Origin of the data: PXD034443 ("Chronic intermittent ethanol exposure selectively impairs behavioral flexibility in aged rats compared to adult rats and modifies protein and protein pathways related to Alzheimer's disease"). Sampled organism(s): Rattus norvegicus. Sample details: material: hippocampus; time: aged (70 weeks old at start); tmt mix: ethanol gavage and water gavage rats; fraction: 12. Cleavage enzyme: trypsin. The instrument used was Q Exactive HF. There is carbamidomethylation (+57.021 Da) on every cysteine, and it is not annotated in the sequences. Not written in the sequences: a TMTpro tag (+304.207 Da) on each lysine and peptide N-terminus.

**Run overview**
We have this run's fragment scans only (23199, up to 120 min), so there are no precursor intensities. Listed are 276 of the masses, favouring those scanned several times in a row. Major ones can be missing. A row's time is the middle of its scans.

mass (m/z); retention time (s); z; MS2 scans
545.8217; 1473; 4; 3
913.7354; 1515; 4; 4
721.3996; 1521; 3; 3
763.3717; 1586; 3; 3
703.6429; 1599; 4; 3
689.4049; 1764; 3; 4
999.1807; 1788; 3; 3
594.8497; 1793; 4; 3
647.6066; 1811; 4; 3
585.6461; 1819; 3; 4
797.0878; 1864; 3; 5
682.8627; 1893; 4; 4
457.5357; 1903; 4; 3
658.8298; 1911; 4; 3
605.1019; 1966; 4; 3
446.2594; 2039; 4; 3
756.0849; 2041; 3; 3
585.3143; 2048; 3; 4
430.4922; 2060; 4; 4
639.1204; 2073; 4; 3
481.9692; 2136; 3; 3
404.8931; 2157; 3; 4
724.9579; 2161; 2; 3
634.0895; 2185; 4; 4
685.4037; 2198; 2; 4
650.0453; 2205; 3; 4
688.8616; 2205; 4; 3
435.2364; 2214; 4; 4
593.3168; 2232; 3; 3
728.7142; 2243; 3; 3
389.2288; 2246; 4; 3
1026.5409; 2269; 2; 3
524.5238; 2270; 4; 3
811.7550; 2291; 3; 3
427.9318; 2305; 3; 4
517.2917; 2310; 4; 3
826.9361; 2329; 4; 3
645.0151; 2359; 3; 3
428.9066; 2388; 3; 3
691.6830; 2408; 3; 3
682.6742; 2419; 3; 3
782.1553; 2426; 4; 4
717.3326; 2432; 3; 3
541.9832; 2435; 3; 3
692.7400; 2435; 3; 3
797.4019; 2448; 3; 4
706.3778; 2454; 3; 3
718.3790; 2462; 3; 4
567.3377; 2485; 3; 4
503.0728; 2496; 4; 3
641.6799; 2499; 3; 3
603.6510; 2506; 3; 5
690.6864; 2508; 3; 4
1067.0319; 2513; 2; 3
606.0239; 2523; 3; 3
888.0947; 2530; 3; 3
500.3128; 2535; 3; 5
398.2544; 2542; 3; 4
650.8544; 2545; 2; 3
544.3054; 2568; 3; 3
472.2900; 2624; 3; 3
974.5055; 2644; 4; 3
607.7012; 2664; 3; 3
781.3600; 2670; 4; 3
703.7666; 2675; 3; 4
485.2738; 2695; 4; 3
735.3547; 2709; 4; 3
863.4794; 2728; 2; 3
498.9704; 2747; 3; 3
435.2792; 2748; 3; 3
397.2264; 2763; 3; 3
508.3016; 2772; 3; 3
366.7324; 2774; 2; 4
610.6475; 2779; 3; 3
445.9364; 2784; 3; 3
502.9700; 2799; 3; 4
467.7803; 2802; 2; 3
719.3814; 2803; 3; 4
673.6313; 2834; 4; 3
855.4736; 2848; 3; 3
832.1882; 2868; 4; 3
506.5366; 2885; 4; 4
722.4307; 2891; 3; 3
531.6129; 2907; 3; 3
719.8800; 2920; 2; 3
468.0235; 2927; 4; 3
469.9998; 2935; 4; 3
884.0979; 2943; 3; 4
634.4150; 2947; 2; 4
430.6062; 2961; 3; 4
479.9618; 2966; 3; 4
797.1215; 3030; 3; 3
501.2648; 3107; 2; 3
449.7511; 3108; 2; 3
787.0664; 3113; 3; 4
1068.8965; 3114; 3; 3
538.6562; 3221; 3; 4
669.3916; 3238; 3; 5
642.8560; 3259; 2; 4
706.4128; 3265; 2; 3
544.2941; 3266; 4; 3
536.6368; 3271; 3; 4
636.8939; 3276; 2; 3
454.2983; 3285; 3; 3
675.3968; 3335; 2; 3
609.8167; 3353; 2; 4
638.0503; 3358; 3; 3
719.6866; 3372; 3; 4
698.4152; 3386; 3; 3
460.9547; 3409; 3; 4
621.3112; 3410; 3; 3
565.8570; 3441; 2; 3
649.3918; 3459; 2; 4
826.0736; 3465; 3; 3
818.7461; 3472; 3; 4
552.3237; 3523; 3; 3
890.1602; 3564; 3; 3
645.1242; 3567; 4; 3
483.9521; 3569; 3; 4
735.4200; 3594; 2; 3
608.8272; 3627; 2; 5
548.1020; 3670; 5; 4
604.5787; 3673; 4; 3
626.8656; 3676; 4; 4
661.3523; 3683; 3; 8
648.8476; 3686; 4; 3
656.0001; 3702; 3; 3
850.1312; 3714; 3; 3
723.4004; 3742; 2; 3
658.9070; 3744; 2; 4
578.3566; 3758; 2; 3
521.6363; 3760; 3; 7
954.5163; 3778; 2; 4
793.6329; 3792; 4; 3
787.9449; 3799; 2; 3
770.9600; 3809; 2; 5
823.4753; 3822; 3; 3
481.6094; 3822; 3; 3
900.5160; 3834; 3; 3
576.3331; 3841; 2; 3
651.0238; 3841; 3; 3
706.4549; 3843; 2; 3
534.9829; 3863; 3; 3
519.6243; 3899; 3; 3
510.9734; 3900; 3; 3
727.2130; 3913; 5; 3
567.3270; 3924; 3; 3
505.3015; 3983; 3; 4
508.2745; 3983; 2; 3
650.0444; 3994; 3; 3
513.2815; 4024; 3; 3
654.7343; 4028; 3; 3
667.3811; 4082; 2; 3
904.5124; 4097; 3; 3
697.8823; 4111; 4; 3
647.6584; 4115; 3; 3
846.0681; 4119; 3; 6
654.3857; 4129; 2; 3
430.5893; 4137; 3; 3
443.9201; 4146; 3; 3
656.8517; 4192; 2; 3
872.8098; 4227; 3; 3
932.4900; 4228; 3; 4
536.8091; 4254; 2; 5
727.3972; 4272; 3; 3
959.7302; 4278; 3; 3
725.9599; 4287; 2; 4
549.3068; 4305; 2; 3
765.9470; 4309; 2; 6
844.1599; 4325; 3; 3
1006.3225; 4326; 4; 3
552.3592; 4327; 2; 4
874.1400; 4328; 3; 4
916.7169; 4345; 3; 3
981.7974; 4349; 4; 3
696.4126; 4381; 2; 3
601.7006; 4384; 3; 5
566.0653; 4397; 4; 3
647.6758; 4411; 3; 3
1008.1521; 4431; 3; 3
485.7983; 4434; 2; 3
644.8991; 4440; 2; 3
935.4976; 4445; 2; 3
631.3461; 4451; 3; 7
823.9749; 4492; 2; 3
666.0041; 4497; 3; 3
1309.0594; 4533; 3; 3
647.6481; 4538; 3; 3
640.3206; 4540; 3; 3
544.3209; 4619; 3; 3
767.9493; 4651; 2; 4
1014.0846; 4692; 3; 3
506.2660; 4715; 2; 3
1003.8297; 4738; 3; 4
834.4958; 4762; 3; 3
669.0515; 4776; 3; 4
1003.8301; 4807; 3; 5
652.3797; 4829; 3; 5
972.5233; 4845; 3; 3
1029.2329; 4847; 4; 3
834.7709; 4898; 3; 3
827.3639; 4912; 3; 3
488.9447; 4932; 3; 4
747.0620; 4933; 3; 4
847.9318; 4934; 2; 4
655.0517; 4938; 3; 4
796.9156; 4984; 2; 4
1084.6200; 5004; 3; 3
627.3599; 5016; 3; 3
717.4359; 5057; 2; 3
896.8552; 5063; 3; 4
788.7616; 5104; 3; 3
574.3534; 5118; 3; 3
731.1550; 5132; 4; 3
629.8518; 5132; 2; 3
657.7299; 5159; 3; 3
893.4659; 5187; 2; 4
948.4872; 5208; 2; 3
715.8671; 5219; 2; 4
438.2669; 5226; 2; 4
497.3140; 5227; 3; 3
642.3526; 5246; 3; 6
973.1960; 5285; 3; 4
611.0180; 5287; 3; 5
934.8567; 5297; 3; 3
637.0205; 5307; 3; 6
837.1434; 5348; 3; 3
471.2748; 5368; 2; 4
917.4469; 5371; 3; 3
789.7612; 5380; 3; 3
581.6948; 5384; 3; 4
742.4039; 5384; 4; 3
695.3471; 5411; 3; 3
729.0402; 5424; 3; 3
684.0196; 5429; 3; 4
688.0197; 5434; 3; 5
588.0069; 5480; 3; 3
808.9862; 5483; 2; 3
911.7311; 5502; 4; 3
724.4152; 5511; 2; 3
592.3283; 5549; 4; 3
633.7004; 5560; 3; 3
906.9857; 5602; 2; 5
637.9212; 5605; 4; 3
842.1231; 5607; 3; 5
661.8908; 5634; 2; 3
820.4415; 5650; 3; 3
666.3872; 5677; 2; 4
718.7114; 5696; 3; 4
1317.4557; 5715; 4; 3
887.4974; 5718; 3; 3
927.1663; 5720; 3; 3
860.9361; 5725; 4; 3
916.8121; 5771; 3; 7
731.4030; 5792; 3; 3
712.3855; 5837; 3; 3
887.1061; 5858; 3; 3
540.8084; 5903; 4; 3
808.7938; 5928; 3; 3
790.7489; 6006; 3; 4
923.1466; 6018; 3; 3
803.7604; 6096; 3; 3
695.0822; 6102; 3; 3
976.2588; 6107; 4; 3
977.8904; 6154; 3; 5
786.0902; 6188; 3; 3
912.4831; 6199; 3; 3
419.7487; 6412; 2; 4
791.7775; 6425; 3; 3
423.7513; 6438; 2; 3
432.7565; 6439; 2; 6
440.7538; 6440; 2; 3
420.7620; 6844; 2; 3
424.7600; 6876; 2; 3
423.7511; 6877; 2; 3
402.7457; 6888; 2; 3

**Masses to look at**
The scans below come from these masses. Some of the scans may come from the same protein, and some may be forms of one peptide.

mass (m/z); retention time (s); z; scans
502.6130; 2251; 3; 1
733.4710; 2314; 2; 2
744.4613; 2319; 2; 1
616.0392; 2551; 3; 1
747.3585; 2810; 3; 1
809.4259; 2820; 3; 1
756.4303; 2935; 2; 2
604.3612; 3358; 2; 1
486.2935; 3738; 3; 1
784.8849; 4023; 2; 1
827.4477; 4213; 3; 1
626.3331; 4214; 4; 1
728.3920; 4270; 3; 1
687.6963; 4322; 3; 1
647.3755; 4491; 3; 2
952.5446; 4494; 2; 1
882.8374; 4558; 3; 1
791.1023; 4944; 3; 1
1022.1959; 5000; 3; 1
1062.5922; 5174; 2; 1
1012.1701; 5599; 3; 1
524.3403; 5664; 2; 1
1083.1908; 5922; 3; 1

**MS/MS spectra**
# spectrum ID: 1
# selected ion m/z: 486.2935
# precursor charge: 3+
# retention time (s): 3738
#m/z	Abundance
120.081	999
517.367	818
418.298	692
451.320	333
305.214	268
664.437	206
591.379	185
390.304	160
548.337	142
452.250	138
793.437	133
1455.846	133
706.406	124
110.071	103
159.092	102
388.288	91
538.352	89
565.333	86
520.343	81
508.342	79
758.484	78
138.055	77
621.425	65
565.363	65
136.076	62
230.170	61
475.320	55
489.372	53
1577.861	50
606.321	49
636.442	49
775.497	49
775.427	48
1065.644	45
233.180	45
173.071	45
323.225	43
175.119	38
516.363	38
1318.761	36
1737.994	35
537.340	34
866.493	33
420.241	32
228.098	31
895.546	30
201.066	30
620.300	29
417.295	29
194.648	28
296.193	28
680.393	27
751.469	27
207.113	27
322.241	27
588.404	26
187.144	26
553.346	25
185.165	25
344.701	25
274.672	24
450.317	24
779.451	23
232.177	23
Fragment annotation: y1+ +K 451.32, y2+ +S[-18.0106] 520.34, y3+ +A 591.38, y3++ 296.19, y4+ +D 706.41, y5+ +S 793.44, b1+ +I 418.30, b2+ +V 517.37, b3+ +F 664.44, b4+ +S 751.47, b5+ +D 866.49, y4-H2O++ 344.70, y5-H2O+ 775.43, a1+ 390.30, a2+ 489.37, a3+ 636.44, immonium F 120.08, intact tag 305.21
Peptide candidates:
  IVFSDAS[-18.0106]K, 0.75
  another sequence or form, 0.25
Source protein: Protein bassoon (Bsn, O88778), if the peptide is right

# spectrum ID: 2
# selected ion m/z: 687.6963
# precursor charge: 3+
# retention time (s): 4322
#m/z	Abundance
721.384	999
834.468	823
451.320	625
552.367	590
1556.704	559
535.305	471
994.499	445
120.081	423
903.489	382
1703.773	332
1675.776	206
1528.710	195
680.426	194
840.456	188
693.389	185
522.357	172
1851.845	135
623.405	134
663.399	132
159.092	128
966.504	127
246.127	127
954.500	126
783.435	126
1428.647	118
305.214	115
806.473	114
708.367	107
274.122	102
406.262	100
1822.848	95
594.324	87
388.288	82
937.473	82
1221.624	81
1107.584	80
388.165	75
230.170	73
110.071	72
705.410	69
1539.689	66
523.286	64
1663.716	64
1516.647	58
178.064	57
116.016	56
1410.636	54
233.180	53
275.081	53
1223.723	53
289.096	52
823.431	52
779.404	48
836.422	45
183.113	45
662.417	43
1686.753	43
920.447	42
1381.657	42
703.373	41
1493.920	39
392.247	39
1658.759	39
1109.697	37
Fragment annotation: y1+ +K 451.32, y2+ +T 552.37, y3+ +Q 680.43, y4+ +C 840.46, y5+ +N 954.50, b1+ +T 406.26, b2+ +E 535.31, b3+ +W 721.38, b4+ +L 834.47, b5+ +C 994.50, b6+ +L 1107.58, b7+ +N 1221.62, b8+ +C 1381.66, y3-H2O+ 662.42, y3-NH3+ 663.40, y4-NH3+ 823.43, y5-NH3+ 937.47, b3-H2O+ 703.37, a3+ 693.39, a4+ 806.47, a5+ 966.50, int(LC-CO) 246.13, int(LC) 274.12, int(NC) 275.08, int(CQ) 289.10, int(CLN) 388.17, immonium W 159.09, intact tag 305.21
Peptide candidates:
  TEWLCLNCQTK, 0.99
Source protein: Protein bassoon (Bsn, O88778)

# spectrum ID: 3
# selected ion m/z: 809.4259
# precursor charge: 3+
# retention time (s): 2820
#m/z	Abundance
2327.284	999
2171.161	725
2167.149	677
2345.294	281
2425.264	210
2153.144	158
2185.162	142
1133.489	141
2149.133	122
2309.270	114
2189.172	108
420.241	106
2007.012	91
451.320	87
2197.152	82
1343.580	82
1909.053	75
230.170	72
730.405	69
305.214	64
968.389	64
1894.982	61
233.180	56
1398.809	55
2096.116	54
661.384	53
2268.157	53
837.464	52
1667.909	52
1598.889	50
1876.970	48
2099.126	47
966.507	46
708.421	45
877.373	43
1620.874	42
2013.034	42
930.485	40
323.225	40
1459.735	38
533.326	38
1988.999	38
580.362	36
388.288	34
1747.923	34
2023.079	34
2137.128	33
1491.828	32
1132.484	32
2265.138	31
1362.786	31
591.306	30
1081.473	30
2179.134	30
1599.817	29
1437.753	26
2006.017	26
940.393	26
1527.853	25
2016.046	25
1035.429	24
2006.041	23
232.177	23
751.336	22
Fragment annotation: y1+ +K 451.32, y2+ +E 580.36, y3+ +Q 708.42, y4+ +E 837.46, y5+ +E 966.51, y6+ +K 1398.81, y7+ +E 1527.85, y8+ +A 1598.89, y11+ +LQS[+79.9663] 2007.01, b1+ +D 420.24, b2+ +L 533.33, b3+ +Q 661.38, y9-H3PO4+ 1667.91, y11-H3PO4+ 1909.05, b4-H3PO4+ 730.41, b6-H3PO4+ 930.49, b7-H3PO4+ 1362.79, b8-H3PO4+ 1491.83, b9-H3PO4+ 1620.87, intact tag 305.21
Peptide candidates:
  DLQS[+79.9663]AEKEEQEK, 0.99
Source protein: Synaptotagmin-1 (Syt1, P21707)

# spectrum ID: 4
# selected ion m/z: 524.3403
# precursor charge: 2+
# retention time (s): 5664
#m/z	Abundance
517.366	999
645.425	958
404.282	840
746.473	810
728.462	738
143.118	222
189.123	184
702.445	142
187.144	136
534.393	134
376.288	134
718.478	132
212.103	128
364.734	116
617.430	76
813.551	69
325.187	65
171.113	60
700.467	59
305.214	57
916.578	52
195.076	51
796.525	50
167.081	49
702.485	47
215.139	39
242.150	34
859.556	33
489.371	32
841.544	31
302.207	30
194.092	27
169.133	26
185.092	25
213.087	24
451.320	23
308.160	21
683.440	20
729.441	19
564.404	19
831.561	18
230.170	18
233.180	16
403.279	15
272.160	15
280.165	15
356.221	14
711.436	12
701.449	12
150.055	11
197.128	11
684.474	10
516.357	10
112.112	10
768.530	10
Fragment annotation: y2+ +GI 189.12, y3+ +I 302.21, b1+ +V 404.28, b2+ +L 517.37, b3+ +Q 645.43, b4+ +T 746.47, b5+ +I 859.56, b6+ +G 916.58, y2-H2O+ 171.11, b4-H2O+ 728.46, b4-NH3+ 729.44, b5-H2O+ 841.54, a1+ 376.29, a2+ 489.37, a3+ 617.43, a4+ 718.48, a5+ 831.56, int(TI-CO) 187.14, int(TI-H2O) 197.13, int(TI) 215.14, int(LQ) 242.15, int(TIG) 272.16, intact tag 305.21
Peptide candidates:
  VLQTIGI, 0.90
  VLQTLGL, 0.05
Source protein: Importin 9 (Ipo9, D4A857)

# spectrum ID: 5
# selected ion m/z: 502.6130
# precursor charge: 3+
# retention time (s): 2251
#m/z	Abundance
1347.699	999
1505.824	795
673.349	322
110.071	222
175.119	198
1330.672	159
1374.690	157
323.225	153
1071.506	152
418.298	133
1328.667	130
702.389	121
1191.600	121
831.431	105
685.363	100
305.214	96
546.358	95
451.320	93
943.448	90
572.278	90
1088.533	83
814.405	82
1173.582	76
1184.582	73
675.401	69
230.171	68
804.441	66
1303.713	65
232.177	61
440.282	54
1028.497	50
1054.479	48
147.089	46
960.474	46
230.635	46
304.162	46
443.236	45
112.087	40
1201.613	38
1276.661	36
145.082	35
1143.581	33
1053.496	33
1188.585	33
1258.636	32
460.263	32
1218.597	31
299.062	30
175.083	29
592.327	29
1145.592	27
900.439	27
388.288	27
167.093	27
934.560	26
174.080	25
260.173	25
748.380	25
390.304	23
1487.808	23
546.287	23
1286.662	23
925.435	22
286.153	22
Fragment annotation: y1+ +R 175.12, y2+ +E 304.16, y3+ +R 460.26, y3++ 230.64, y5+ +LE 702.39, y6+ +E 831.43, y7+ +E 960.47, y8+ +Q 1088.53, b1+ +L 418.30, b2+ +Q 546.36, b3+ +E 675.40, b4+ +E 804.44, y2-H2O+ 286.15, y3-NH3+ 443.24, y4-NH3+ 572.28, y5-NH3+ 685.36, y6-NH3+ 814.41, y7-NH3+ 943.45, y8-NH3+ 1071.51, a1+ 390.30, parent+ 1505.82, immonium R-NH3 112.09, intact tag 305.21
Peptide candidates:
  LQEELERER, 0.99
Source protein: Protein bassoon (Bsn, O88778)

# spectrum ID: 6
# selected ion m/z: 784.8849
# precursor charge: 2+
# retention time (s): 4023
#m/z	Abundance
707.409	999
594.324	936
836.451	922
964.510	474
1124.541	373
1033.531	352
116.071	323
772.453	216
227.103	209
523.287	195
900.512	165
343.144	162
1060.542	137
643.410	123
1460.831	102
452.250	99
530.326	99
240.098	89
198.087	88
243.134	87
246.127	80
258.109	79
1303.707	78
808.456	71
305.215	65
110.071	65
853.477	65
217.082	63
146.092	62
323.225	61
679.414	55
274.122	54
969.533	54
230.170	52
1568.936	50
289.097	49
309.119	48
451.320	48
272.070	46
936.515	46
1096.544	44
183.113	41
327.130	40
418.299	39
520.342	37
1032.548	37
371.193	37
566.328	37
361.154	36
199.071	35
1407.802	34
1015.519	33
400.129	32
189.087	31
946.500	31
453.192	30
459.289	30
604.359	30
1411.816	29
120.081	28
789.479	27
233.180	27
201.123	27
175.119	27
Fragment annotation: y1+ +P 116.07, b1+ +M[+15.9949] 452.25, b2+ +A 523.29, b3+ +A 594.32, b4+ +L 707.41, b5+ +E 836.45, b6+ +Q 964.51, b7+ +C 1124.54, y2-H2O+ 227.10, b2-CH4SO+ 459.29, b3-CH4SO+ 530.33, b4-CH4SO+ 643.41, b5-CH4SO+ 772.45, b6-CH4SO+ 900.51, b6-H2O+ 946.50, b7-CH4SO+ 1060.54, a3+ 566.33, a4+ 679.41, a5+ 808.46, a6+ 936.52, a7+ 1096.54, int(LS-H2O) 183.11, int(SE-CO) 189.09, int(SE-H2O) 199.07, int(LS) 201.12, int(SE) 217.08, int(EQ-H2O) 240.10, int(LE) 243.13, int(CL-CO) 246.13, int(EQ) 258.11, int(CL) 274.12, int(QC) 289.10, int(CLS-H2O) 343.14, int(CLS) 361.15, int(LEQ) 371.19, intact tag 305.22
Peptide candidates:
  M[+15.9949]AALEQCLSEP, 0.99
Source protein: Neurochondrin (Ncdn, O35095)

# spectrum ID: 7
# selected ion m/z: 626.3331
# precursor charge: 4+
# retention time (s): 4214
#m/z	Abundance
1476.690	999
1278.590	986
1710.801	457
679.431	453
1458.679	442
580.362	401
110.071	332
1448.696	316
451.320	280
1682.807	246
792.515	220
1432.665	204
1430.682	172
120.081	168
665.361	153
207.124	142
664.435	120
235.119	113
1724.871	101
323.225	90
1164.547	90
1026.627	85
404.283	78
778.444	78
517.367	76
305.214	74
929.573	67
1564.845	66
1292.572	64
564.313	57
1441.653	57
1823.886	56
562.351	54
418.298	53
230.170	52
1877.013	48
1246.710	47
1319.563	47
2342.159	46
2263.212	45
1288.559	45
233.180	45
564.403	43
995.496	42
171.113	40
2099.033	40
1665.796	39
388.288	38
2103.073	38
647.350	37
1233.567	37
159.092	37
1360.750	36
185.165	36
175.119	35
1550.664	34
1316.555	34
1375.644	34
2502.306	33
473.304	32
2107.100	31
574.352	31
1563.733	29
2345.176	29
Fragment annotation: none
Peptide candidates: no confident match

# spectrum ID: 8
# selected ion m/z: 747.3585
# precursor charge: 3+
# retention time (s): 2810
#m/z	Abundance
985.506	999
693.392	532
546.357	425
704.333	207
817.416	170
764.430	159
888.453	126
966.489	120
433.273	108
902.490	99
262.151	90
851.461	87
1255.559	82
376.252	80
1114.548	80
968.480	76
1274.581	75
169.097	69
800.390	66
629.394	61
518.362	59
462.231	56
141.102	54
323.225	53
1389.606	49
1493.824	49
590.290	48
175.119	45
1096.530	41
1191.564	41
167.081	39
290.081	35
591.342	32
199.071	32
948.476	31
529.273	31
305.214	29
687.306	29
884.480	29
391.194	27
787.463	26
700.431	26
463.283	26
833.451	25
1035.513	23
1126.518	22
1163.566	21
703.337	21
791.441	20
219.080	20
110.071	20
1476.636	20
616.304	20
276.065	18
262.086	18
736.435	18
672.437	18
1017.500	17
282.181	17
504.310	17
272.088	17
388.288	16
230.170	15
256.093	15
Fragment annotation: y1+ +R 175.12, y2+ +S 262.15, y3+ +E 391.19, y4+ +A 462.23, y5+ +Q 590.29, y6+ +N 704.33, y7+ +L 817.42, y8+ +A 888.45, y9+ +P 985.51, y10+ +E 1114.55, y11+ +C 1274.58, y12+ +D 1389.61, y13+ +S 1476.64, b1+ +A 376.25, b2+ +G 433.27, b3+ +I 546.36, b4+ +M[+15.9949] 693.39, b5+ +A 764.43, b6+ +S 851.46, b7+ +D 966.49, b8+ +C 1126.52, b9+ +E 1255.56, y6-NH3+ 687.31, y7-NH3+ 800.39, y9-NH3+ 968.48, y10-H2O+ 1096.53, b4-CH4SO+ 629.39, b5-CH4SO+ 700.43, b6-CH4SO+ 787.46, b6-H2O+ 833.45, b7-CH4SO+ 902.49, b7-H2O+ 948.48, b9-CH4SO+ 1191.56, a3+ 518.36, a5+ 736.44, int(PA-CO) 141.10, int(PA) 169.10, int(M[+15.9949]A) 219.08, int(CE-CO) 262.09, int(DC) 276.07, int(PAL) 282.18, int(CE) 290.08, intact tag 305.21
Peptide candidates:
  AGIM[+15.9949]ASDCEPALNQAESR, 0.99
Source protein: Neurochondrin (Ncdn, O35095)

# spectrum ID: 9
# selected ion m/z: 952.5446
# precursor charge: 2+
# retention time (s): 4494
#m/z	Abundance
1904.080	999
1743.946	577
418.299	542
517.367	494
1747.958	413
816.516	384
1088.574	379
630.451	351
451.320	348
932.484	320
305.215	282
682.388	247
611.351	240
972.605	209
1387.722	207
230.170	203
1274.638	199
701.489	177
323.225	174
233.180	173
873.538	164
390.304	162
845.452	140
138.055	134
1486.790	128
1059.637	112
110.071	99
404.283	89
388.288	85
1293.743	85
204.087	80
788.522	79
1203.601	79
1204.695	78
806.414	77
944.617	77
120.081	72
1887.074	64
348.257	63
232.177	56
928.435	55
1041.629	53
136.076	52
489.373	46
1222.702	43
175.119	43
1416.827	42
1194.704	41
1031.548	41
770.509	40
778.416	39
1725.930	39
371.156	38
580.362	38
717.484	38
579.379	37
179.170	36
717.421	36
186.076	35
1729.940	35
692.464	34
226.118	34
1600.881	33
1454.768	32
Fragment annotation: y1+ +K 451.32, y2+ +C 611.35, y3+ +A 682.39, y4+ +Y 845.45, y5+ +S 932.48, y6+ +V 1031.55, y7+ +G 1088.57, y8+ +D 1203.60, y9+ +A 1274.64, y10+ +L 1387.72, y11+ +V 1486.79, b1+ +L 418.30, b2+ +V 517.37, b3+ +L 630.45, b4+ +A 701.49, b5+ +D 816.52, b6+ +G 873.54, b7+ +V 972.61, b8+ +S 1059.64, b9+ +Y 1222.70, b10+ +A 1293.74, b8-H2O+ 1041.63, b9-H2O+ 1204.70, a1+ 390.30, a2+ 489.37, a5+ 788.52, a7+ 944.62, a9+ 1194.70, parent+ 1904.08, immonium Y 136.08, intact tag 305.22
Peptide candidates:
  LVLADGVSYACK, 0.99
Source protein: Aminopeptidase-like 1 (Npepl1, A0A8I5Y6D5)

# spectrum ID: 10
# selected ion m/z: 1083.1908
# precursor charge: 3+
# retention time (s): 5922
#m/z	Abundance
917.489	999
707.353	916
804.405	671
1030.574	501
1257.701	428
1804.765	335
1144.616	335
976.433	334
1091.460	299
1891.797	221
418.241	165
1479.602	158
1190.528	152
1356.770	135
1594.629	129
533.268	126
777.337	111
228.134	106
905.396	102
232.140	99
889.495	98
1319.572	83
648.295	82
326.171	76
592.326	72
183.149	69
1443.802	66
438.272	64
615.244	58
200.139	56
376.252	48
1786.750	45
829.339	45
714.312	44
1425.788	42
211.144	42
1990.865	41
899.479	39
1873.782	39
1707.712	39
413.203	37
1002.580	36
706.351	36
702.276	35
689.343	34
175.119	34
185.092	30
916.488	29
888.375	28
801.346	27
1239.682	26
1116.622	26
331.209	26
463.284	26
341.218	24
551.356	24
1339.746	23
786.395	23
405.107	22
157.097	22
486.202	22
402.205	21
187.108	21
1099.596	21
Fragment annotation: y1+ +R 175.12, y2+ +G 232.14, y3+ +V 331.21, y4+ +S 418.24, y5+ +D 533.27, y6+ +D 648.30, y7+ +E 777.34, y8+ +Q 905.40, y9+ +A 976.43, y10+ +D 1091.46, y11+ +V 1190.53, y12+ +E 1319.57, y13+ +C 1479.60, y14+ +D 1594.63, y15+ +L 1707.71, y16+ +P 1804.77, y17+ +S 1891.80, y18+ +V 1990.87, b1+ +A 376.25, b2+ +S 463.28, b3+ +E 592.33, b4+ +D 707.35, b5+ +P 804.41, b6+ +L 917.49, b7+ +L 1030.57, b8+ +N 1144.62, b9+ +L 1257.70, b10+ +V 1356.77, b11+ +S 1443.80, y8-NH3+ 888.38, y16-H2O+ 1786.75, y17-H2O+ 1873.78, b4-H2O+ 689.34, b5-H2O+ 786.40, b6-H2O+ 899.48, b9-H2O+ 1239.68, b10-NH3+ 1339.75, b11-H2O+ 1425.79, a6+ 889.50, a7+ 1002.58, a8+ 1116.62, int(VG) 157.10, int(PL-CO) 183.15, int(SP) 185.09, int(VS) 187.11, int(LN-CO) 200.14, int(PL) 211.14, int(LN) 228.13, int(DPL) 326.17, int(LLN) 341.22, int(DCE) 405.11, int(SPLD) 413.20, int(PLLN) 438.27, int(PLDC) 486.20, int(PLLNL) 551.36, int(PLDCE) 615.24, int(PLDCEV) 714.31
Peptide candidates:
  ASEDPLLNLVSPLDCEVDAQEDDSVGR, 0.99
Source protein: Aminopeptidase-like 1 (Npepl1, A0A8I5Y6D5)

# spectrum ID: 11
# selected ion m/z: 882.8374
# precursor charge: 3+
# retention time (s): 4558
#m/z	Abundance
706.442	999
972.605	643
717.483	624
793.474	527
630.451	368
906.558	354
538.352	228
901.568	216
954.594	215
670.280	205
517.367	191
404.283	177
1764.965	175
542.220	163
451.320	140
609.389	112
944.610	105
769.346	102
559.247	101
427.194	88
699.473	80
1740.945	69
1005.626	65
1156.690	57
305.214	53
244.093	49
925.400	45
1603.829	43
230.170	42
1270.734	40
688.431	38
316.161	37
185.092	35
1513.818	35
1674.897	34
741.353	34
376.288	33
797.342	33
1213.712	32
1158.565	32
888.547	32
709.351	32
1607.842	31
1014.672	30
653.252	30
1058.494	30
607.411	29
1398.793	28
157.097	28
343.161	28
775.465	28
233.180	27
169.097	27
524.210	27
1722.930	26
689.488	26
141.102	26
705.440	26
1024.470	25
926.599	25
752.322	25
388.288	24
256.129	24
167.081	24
Fragment annotation: y1+ +K 451.32, y2+ +S 538.35, y3+ +A 609.39, y4+ +P 706.44, y5+ +S 793.47, y6+ +L 906.56, y7+ +V 1005.63, y14+ 1674.90, b1+ +V 404.28, b2+ +L 517.37, b3+ +L 630.45, b4+ +S 717.48, b6+ +PS 901.57, b7+ +A 972.61, b9+ +PS 1156.69, b10+ +G 1213.71, b11+ +G 1270.73, b12+ +Q 1398.79, b13+ +D 1513.82, b15+ +QV 1740.95, y4-H2O+ 688.43, y5-H2O+ 775.47, y6-H2O+ 888.55, b4-H2O+ 699.47, b7-H2O+ 954.59, b15-H2O+ 1722.93, a1+ 376.29, a4+ 689.49, a7+ 944.61, int(AP-CO) 141.10, int(SP-CO) 157.10, int(SP-H2O) 167.08, int(AP) 169.10, int(SP) 185.09, int(QD) 244.09, int(PSA) 256.13, int(DQV) 343.16, int(PSGGQ) 427.19, int(PSGGQD) 542.22, intact tag 305.21
Peptide candidates:
  VLLSPSAPSGGQDQVLSPASK, 0.99
Source protein: Tumor protein p53 binding protein, 2 (Tp53bp2, A0A8I6AMB5)

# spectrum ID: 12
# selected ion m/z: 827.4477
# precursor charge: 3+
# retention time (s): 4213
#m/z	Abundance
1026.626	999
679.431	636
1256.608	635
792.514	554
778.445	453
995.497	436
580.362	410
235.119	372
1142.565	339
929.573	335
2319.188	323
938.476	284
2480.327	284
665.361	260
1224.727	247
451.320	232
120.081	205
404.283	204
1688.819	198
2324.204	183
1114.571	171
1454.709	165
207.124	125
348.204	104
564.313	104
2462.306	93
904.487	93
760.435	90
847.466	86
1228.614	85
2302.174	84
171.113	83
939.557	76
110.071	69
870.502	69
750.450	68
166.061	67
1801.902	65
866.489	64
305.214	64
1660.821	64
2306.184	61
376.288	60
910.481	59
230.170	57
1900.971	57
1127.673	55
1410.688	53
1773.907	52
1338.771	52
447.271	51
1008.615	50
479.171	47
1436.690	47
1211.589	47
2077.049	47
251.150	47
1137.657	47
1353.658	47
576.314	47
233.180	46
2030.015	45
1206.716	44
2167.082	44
Fragment annotation: y1+ +K 451.32, y2+ +E 580.36, y3+ +V 679.43, y4+ +L 792.51, y5+ +H 929.57, y6+ +P 1026.63, y7+ +T 1127.67, y8+ +P 1224.73, y9+ +N 1338.77, y15+ 2077.05, b1+ +V 404.28, b2+ +C 564.31, b3+ +T 665.36, b4+ +L 778.45, b5+ +C 938.48, b6+ +G 995.50, b7+ +F 1142.57, b8+ +N 1256.61, b9+ +P 1353.66, b10+ +T 1454.71, b12+ +PH 1688.82, b13+ +L 1801.90, b14+ +V 1900.97, b15+ +E 2030.02, y6-H2O+ 1008.62, y8-H2O+ 1206.72, b4-H2O+ 760.44, b10-H2O+ 1436.69, a1+ 376.29, a4+ 750.45, a5+ 910.48, a7+ 1114.57, a8+ 1228.61, a12+ 1660.82, a13+ 1773.91, parent+ 2480.33, int(PH-CO) 207.12, int(PH) 235.12, int(HL) 251.15, int(PHL) 348.20, int(PHLV) 447.27, int(CGFN) 479.17, int(PHLVE) 576.31, immonium H 110.07, immonium F 120.08, intact tag 305.21
Peptide candidates:
  VCTLCGFNPTPHLVEK, 0.99
Source protein: Protein bassoon (Bsn, O88778)

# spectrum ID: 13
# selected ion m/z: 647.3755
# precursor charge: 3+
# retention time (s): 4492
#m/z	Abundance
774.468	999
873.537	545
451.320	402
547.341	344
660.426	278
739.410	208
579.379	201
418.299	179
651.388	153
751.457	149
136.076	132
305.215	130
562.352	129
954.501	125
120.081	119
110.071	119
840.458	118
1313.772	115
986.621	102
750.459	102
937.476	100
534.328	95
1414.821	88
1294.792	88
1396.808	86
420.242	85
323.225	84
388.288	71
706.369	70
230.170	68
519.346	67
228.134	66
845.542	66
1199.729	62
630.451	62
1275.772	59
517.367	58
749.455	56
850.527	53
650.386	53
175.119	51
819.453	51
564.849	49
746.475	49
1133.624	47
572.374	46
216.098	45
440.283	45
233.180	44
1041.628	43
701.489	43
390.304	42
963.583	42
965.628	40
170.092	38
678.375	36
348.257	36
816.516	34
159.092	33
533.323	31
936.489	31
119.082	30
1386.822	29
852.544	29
Fragment annotation: y1+ +K 451.32, y2+ +Q 579.38, y3+ +C 739.41, y4+ +T 840.46, y5+ +N 954.50, b1+ +I 418.30, b2+ +E 547.34, b3+ +I 660.43, b4+ +N 774.47, b5+ +V 873.54, b6+ +L 986.62, y2-NH3+ 562.35, y5-H2O+ 936.49, y5-NH3+ 937.48, a1+ 390.30, a2+ 519.35, a4+ 746.48, a5+ 845.54, int(NT) 216.10, int(IN) 228.13, intact tag 305.22
Peptide candidates:
  IEINVLNTCQK, 0.99
Source protein: MAP7 domain-containing protein 2 (Map7d2, D4A4L4)

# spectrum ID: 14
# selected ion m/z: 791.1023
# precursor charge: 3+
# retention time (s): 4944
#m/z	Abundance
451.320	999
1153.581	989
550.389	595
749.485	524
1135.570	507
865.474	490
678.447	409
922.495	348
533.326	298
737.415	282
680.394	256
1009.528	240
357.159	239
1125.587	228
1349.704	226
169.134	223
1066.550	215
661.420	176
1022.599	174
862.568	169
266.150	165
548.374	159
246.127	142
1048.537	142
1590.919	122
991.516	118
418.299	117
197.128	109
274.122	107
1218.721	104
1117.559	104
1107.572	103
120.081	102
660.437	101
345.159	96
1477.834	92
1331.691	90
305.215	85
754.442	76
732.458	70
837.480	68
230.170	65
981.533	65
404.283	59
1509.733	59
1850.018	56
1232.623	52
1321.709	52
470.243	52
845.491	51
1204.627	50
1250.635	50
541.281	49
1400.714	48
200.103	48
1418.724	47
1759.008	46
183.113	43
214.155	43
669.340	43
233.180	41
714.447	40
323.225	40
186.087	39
Fragment annotation: y1+ +K 451.32, y2+ +V 550.39, y3+ +Q 678.45, y4+ +A 749.49, y5+ +L 862.57, y6+ +C 1022.60, y8+ +PV 1218.72, b1+ +L 418.30, b2+ +D 533.33, b3+ +F 680.39, b4+ +G 737.42, b5+ +Q 865.47, b6+ +G 922.50, b7+ +S 1009.53, b8+ +G 1066.55, b9+ +S 1153.58, b10+ +P 1250.64, b11+ +V 1349.70, b12+ +C 1509.73, y3-H2O+ 660.44, y3-NH3+ 661.42, y4-NH3+ 732.46, b7-H2O+ 991.52, b8-H2O+ 1048.54, b9-H2O+ 1135.57, b10-H2O+ 1232.62, b11-H2O+ 1331.69, a5+ 837.48, a7+ 981.53, a9+ 1125.59, a11+ 1321.71, int(PV-CO) 169.13, int(GQ) 186.09, int(PV) 197.13, int(AQ) 200.10, int(CL-CO) 246.13, int(CL) 274.12, int(CLA) 345.16, int(PVC) 357.16, int(PVCL) 470.24, int(PVCLA) 541.28, int(PVCLAQ) 669.34, immonium F 120.08, intact tag 305.22
Peptide candidates:
  LDFGQGSGSPVCLAQVK, 0.99
Source protein: Protein bassoon (Bsn, O88778)

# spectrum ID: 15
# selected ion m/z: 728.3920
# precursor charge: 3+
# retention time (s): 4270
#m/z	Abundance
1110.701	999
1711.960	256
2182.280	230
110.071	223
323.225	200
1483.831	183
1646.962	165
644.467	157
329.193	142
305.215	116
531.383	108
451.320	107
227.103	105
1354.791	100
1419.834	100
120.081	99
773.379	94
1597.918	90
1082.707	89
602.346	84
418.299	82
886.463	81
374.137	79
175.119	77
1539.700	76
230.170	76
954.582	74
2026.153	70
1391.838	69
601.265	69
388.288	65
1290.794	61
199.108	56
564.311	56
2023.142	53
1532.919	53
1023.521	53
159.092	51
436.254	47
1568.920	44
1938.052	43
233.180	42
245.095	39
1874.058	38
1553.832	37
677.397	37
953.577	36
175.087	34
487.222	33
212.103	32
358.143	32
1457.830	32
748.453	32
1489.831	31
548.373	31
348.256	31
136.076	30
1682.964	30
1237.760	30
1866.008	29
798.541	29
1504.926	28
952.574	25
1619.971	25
Fragment annotation: y1+ +R 175.12, y3+ +GP 329.19, y7+ 773.38, y8+ +L 886.46, y9+ +H 1023.52, y13+ 1539.70, b1+ +L 418.30, b2+ +L 531.38, b3+ +L 644.47, b5+ +PG 798.54, immonium H 110.07, immonium W 159.09, intact tag 305.22
Peptide candidates:
  LLLPGW[+15.9949]CHLTVEDGPR, 0.85
  LLLP[+15.9949]GWCHLTVEDGPR, 0.05
Source protein: Neurochondrin (Ncdn, O35095)

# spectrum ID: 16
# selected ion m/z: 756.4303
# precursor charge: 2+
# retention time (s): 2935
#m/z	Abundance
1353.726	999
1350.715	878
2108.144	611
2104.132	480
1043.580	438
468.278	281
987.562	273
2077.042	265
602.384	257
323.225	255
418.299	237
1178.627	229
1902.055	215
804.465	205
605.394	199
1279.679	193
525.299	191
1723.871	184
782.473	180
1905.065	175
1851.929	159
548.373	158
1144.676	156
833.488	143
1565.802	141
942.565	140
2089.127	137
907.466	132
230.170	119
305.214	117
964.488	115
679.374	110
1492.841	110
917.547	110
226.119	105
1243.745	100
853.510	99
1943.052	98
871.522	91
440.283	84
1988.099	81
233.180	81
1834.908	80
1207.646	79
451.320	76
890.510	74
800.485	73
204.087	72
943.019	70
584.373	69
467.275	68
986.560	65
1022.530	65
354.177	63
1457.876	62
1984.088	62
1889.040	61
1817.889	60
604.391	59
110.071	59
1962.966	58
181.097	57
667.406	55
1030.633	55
Fragment annotation: y1+ +K 451.32, y2+ +P 548.37, y3+ +G 605.39, y5+ +PM 833.49, y6+ +G 890.51, y7+ +P 987.56, b1+ +Y 468.28, b2+ +G 525.30, b4+ +PG 679.37, b6+ +PM 907.47, b7+ +G 964.49, a1+ 440.28, intact tag 305.21
Peptide candidates:
  YGPGPMGPK, 0.99
Source protein: Protein bassoon (Bsn, O88778)

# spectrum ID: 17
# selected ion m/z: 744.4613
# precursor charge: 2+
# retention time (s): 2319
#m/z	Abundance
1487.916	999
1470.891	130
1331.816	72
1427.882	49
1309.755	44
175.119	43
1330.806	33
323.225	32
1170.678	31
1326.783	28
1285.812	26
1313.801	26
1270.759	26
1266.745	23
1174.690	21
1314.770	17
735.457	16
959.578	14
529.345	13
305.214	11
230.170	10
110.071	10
Fragment annotation: y1+ +R 175.12, y4+ +LLQ 529.35, b3+ +KAE[+21.9819] 959.58, b6+ +LLQ 1313.80, a6+ 1285.81, parent-H2O++ 735.46, parent+ 1487.92, intact tag 305.21
Peptide candidates:
  KAELLQR and a sodium ion in place of a proton (+21.982 Da), position not fixed by the fragments, 0.35
  another sequence or form, 0.65
Source protein: Protein bassoon (Bsn, O88778) (or a close relative), if the peptide is right

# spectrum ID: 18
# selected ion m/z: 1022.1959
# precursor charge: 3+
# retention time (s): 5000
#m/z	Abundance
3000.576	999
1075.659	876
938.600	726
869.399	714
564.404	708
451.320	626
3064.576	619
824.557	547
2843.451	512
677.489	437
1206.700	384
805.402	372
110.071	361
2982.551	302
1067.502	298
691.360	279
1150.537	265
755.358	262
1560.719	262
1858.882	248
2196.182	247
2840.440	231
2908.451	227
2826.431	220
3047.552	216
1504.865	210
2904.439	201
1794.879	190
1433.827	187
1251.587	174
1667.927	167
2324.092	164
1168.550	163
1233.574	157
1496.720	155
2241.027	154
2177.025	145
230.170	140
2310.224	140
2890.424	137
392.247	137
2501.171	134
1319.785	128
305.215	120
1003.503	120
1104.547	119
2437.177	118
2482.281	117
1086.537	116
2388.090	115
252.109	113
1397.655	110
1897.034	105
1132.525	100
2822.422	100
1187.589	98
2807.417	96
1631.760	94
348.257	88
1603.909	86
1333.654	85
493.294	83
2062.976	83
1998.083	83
Fragment annotation: y1+ +K 451.32, y2+ +L 564.40, y3+ +I 677.49, y4+ +F 824.56, y5+ +N 938.60, y6+ +H 1075.66, y7+ +M 1206.70, y8+ +L 1319.79, y9+ +N 1433.83, y10+ +A 1504.87, y11+ +Y 1667.93, y13+ +TQ 1897.03, y14+ +T 1998.08, y16+ +PT 2196.18, y17+ +N 2310.22, b1+ +S 392.25, b2+ +T 493.29, b4+ +M[+15.9949]D 755.36, b5+ +N 869.40, b7+ +PT 1067.50, b8+ +T 1168.55, b10+ +TQ 1397.66, b11+ +Y 1560.72, b12+ +A 1631.76, b14+ +NL 1858.88, b17+ +MHN 2241.03, b18+ +F 2388.09, b19+ +I 2501.17, b4-CH4SO+ 691.36, b5-CH4SO+ 805.40, b7-CH4SO+ 1003.50, b8-CH4SO+ 1104.55, b8-H2O+ 1150.54, b9-H2O+ 1251.59, b10-CH4SO+ 1333.65, b11-CH4SO+ 1496.72, b14-CH4SO+ 1794.88, b16-CH4SO+ 2062.98, b17-CH4SO+ 2177.03, b18-CH4SO+ 2324.09, b19-CH4SO+ 2437.18, parent+ 3064.58, int(HN) 252.11, immonium H 110.07, intact tag 305.22
Peptide candidates:
  STM[+15.9949]DNPTTTQYANLMHNFILK, 0.99
Source protein: Dynein light chain roadblock-type 1 (Dynlrb1, P62628)

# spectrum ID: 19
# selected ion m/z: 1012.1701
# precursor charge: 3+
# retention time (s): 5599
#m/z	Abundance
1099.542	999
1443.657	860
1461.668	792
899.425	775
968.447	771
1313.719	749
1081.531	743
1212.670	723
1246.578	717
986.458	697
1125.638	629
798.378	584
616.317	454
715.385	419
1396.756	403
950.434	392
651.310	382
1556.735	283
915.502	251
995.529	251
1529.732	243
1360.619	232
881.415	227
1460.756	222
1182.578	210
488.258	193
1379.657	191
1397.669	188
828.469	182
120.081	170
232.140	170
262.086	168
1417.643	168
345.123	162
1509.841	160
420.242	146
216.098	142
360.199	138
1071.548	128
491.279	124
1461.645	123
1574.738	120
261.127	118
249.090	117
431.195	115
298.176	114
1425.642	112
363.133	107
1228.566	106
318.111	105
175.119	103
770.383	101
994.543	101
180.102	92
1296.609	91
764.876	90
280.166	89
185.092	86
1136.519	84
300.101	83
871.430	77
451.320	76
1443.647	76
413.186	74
Fragment annotation: y1+ +R 175.12, y2+ +G 232.14, y3+ +Q 360.20, y4+ +Q 488.26, y5+ +Q 616.32, y6+ +V 715.39, y7+ +L 828.47, y8+ +S 915.50, y10+ +LP 1125.64, y11+ +S 1212.67, y12+ +T 1313.72, y13+ +M[+15.9949] 1460.76, b1+ +D 420.24, b2+ +A 491.28, b3+ +C 651.31, b4+ +F 798.38, b5+ +T 899.43, b6+ +S 986.46, b7+ +L 1099.54, b8+ +M[+15.9949] 1246.58, b9+ +N 1360.62, b10+ +T 1461.67, y9-H2O+ 994.54, y9-NH3+ 995.53, y13-CH4SO+ 1396.76, y14-CH4SO+ 1509.84, b5-H2O+ 881.42, b6-H2O+ 968.45, b7-H2O+ 1081.53, b8-CH4SO+ 1182.58, b8-H2O+ 1228.57, b10-CH4SO+ 1397.67, b10-H2O+ 1443.66, b11-H2O+ 1556.74, a4+ 770.38, a5+ 871.43, a7+ 1071.55, int(PS) 185.09, int(NT) 216.10, int(M[+15.9949]T) 249.09, int(LM[+15.9949]) 261.13, int(M[+15.9949]N) 262.09, int(SLP-H2O) 280.17, int(SLP) 298.18, int(M[+15.9949]NT-H2O) 345.12, int(M[+15.9949]NT) 363.13, immonium F 120.08
Peptide candidates:
  DACFTSLM[+15.9949]NTLM[+15.9949]TSLPSLVQQQGR, 0.99
Source protein: Neurochondrin (Ncdn, O35095)

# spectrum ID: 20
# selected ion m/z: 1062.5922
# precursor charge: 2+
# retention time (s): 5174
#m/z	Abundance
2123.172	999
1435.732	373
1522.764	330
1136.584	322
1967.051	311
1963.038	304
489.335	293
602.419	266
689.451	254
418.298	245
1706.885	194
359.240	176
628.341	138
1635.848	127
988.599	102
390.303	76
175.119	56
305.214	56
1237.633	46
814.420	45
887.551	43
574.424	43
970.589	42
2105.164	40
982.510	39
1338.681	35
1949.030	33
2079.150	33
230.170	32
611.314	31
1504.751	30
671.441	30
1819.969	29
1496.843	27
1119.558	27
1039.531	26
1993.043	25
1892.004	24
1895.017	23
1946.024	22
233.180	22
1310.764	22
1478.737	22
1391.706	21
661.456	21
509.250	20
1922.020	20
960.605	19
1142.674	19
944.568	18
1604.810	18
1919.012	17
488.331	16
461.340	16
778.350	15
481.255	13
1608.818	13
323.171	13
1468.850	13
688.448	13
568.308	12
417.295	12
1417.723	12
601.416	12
Fragment annotation: y1+ +R 175.12, y3+ +AL 359.24, y6+ +PGD 628.34, y7+ +W 814.42, y9+ +PA 982.51, y10+ +G 1039.53, y11+ +P 1136.58, y12+ +T 1237.63, y13+ +T 1338.68, y14+ +P 1435.73, y15+ +S 1522.76, y16+ +I 1635.85, y17+ +A 1706.89, b1+ +L 418.30, b2+ +A 489.34, b3+ +I 602.42, b4+ +S 689.45, b6+ +PT 887.55, b7+ +T 988.60, b9+ +PG 1142.67, b11+ +PA 1310.76, b12+ +W 1496.84, y6-NH3+ 611.31, y11-NH3+ 1119.56, y14-H2O+ 1417.72, y15-H2O+ 1504.75, b4-H2O+ 671.44, b7-H2O+ 970.59, a1+ 390.30, a2+ 461.34, a3+ 574.42, a4+ 661.46, a7+ 960.61, a12+ 1468.85, int(PGPA) 323.17, int(PGPAW) 509.25, intact tag 305.21
Peptide candidates:
  LAISPTTPGPAWPGDALR, 0.99
Source protein: Neurochondrin (Ncdn, O35095)

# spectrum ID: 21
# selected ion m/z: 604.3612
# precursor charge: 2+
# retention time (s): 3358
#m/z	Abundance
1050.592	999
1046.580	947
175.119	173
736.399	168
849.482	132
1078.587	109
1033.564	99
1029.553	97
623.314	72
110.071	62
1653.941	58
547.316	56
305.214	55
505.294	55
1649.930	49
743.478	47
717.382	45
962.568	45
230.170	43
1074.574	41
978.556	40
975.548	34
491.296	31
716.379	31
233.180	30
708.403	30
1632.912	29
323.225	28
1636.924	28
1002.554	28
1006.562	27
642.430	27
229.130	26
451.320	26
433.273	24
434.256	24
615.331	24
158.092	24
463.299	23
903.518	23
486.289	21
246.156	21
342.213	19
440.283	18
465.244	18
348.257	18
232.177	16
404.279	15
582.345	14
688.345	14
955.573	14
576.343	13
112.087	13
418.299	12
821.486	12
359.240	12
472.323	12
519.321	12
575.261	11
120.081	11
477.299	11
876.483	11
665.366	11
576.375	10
Fragment annotation: y1+ +R 175.12, y2+ +A 246.16, y3+ +L 359.24, y4+ +L 472.32, y6+ +GL 642.43, y7+ +T 743.48, b1+ +C 465.24, b3+ +TG 623.31, b4+ +L 736.40, b5+ +L 849.48, b6+ +L 962.57, y1-NH3+ 158.09, y2-NH3+ 229.13, y3-NH3+ 342.21, a4+ 708.40, a5+ 821.49, immonium R-NH3 112.09, intact tag 305.21
Peptide candidates:
  CTGLLLAR, 0.99
Source protein: Large ribosomal subunit protein uL18 (Rpl5, P09895)

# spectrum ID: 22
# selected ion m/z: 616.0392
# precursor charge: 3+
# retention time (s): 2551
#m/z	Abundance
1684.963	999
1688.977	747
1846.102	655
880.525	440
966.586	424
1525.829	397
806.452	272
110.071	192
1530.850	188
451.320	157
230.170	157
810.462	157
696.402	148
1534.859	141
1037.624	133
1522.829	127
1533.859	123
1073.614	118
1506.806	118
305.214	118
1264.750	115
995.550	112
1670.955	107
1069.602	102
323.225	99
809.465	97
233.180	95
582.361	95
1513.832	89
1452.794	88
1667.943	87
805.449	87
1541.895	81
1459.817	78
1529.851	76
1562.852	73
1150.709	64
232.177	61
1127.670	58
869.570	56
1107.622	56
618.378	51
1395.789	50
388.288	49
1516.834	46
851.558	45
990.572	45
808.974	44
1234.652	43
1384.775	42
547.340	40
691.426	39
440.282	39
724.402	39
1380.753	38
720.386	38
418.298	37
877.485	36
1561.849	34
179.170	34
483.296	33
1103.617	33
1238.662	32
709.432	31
Fragment annotation: y1+ +K 451.32, y2+ +M 582.36, y3+ +N 696.40, y5+ +AI 880.53, y6+ +N[+0.9840] 995.55, b3+ +GGK 851.56, b4+ +N[+0.9840] 966.59, b5+ +A 1037.62, b6+ +I 1150.71, b7+ +N 1264.75, b8+ +M 1395.79, parent+ 1846.10, intact tag 305.21
Peptide candidates:
  GGKN[+0.9840]AINMK, 0.99
Source protein: Synaptotagmin-1 (Syt1, P21707)

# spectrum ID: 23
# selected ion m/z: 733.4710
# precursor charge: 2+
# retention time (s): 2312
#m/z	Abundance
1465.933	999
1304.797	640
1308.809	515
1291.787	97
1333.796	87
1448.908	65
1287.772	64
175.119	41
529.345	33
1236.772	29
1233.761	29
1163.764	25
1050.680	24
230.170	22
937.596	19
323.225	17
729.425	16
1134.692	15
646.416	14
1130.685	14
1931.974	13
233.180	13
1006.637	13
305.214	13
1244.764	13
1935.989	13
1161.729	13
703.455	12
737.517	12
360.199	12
Fragment annotation: y1+ +R 175.12, y4+ +LLQ 529.35, y6+ +AE 729.43, b1+ +K 737.52, b3+ +AE 937.60, b4+ +L 1050.68, b5+ +L 1163.76, b6++ +Q 646.42, parent+ 1465.93, intact tag 305.21
Peptide candidates:
  KAELLQR, 0.55
  KAEIIQR, 0.30
Source protein: Protein bassoon (Bsn, O88778) (or a close relative)

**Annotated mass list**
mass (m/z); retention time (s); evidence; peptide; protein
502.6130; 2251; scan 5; LQEELERER; Bsn
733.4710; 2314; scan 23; KAELLQR (I or L uncertain); Bsn (or a close relative)
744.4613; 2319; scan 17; KAELLQR + a sodium ion in place of a proton (+21.982 Da) (site open) (only a guess); Bsn (or a close relative), if the peptide is right
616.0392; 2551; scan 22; GGKN[+0.9840]AINMK; Syt1
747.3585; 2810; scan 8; AGIM[+15.9949]ASDCEPALNQAESR; Ncdn
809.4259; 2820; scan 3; DLQS[+79.9663]AEKEEQEK; Syt1
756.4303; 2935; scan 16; YGPGPMGPK; Bsn
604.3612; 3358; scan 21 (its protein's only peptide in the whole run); CTGLLLAR; Rpl5 (rests on one peptide)
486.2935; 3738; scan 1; IVFSDAS[-18.0106]K (uncertain); Bsn, if the peptide is right
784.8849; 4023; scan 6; M[+15.9949]AALEQCLSEP; Ncdn
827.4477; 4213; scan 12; VCTLCGFNPTPHLVEK; Bsn
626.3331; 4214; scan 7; unknown; -
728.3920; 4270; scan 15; LLLPGW[+15.9949]CHLTVEDGPR (site uncertain); Ncdn
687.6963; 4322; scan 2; TEWLCLNCQTK; Bsn
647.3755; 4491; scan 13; IEINVLNTCQK; Map7d2
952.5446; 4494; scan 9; LVLADGVSYACK; Npepl1
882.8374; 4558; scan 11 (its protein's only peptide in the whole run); VLLSPSAPSGGQDQVLSPASK; Tp53bp2 (rests on one peptide)
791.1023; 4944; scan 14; LDFGQGSGSPVCLAQVK; Bsn
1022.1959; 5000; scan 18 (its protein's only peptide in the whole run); STM[+15.9949]DNPTTTQYANLMHNFILK; Dynlrb1 (rests on one peptide)
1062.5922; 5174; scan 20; LAISPTTPGPAWPGDALR; Ncdn
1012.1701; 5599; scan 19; DACFTSLM[+15.9949]NTLM[+15.9949]TSLPSLVQQQGR; Ncdn
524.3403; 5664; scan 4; VLQTIGI; Ipo9
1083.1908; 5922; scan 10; ASEDPLLNLVSPLDCEVDAQEDDSVGR; Npepl1

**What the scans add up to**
- Scans 2, 5, 12, 14, 16 and 23: 6 peptides of Protein bassoon (Bsn, O88778). These scans cover residues 489-515, 1189-1195, 1752-1768, 2384-2392 and 3329-3337 of its 3938 residues. 1 of the peptides could also come from a close relative. Scans 1 and 17 may belong here too.
- Scans 3 and 22: 2 peptides of Synaptotagmin-1 (Syt1, P21707). These scans cover residues 96-104 and 261-272 of its 421 residues.
- Scans 6, 8, 15, 19 and 20: 5 peptides of Neurochondrin (Ncdn, O35095). These scans cover residues 15-32, 445-478, 539-562 and 719-729 of its 729 residues.
- Scans 9 and 10: 2 peptides of Aminopeptidase-like 1 (Npepl1, A0A8I5Y6D5). These scans cover residues 389-400 and 532-558 of its 566 residues.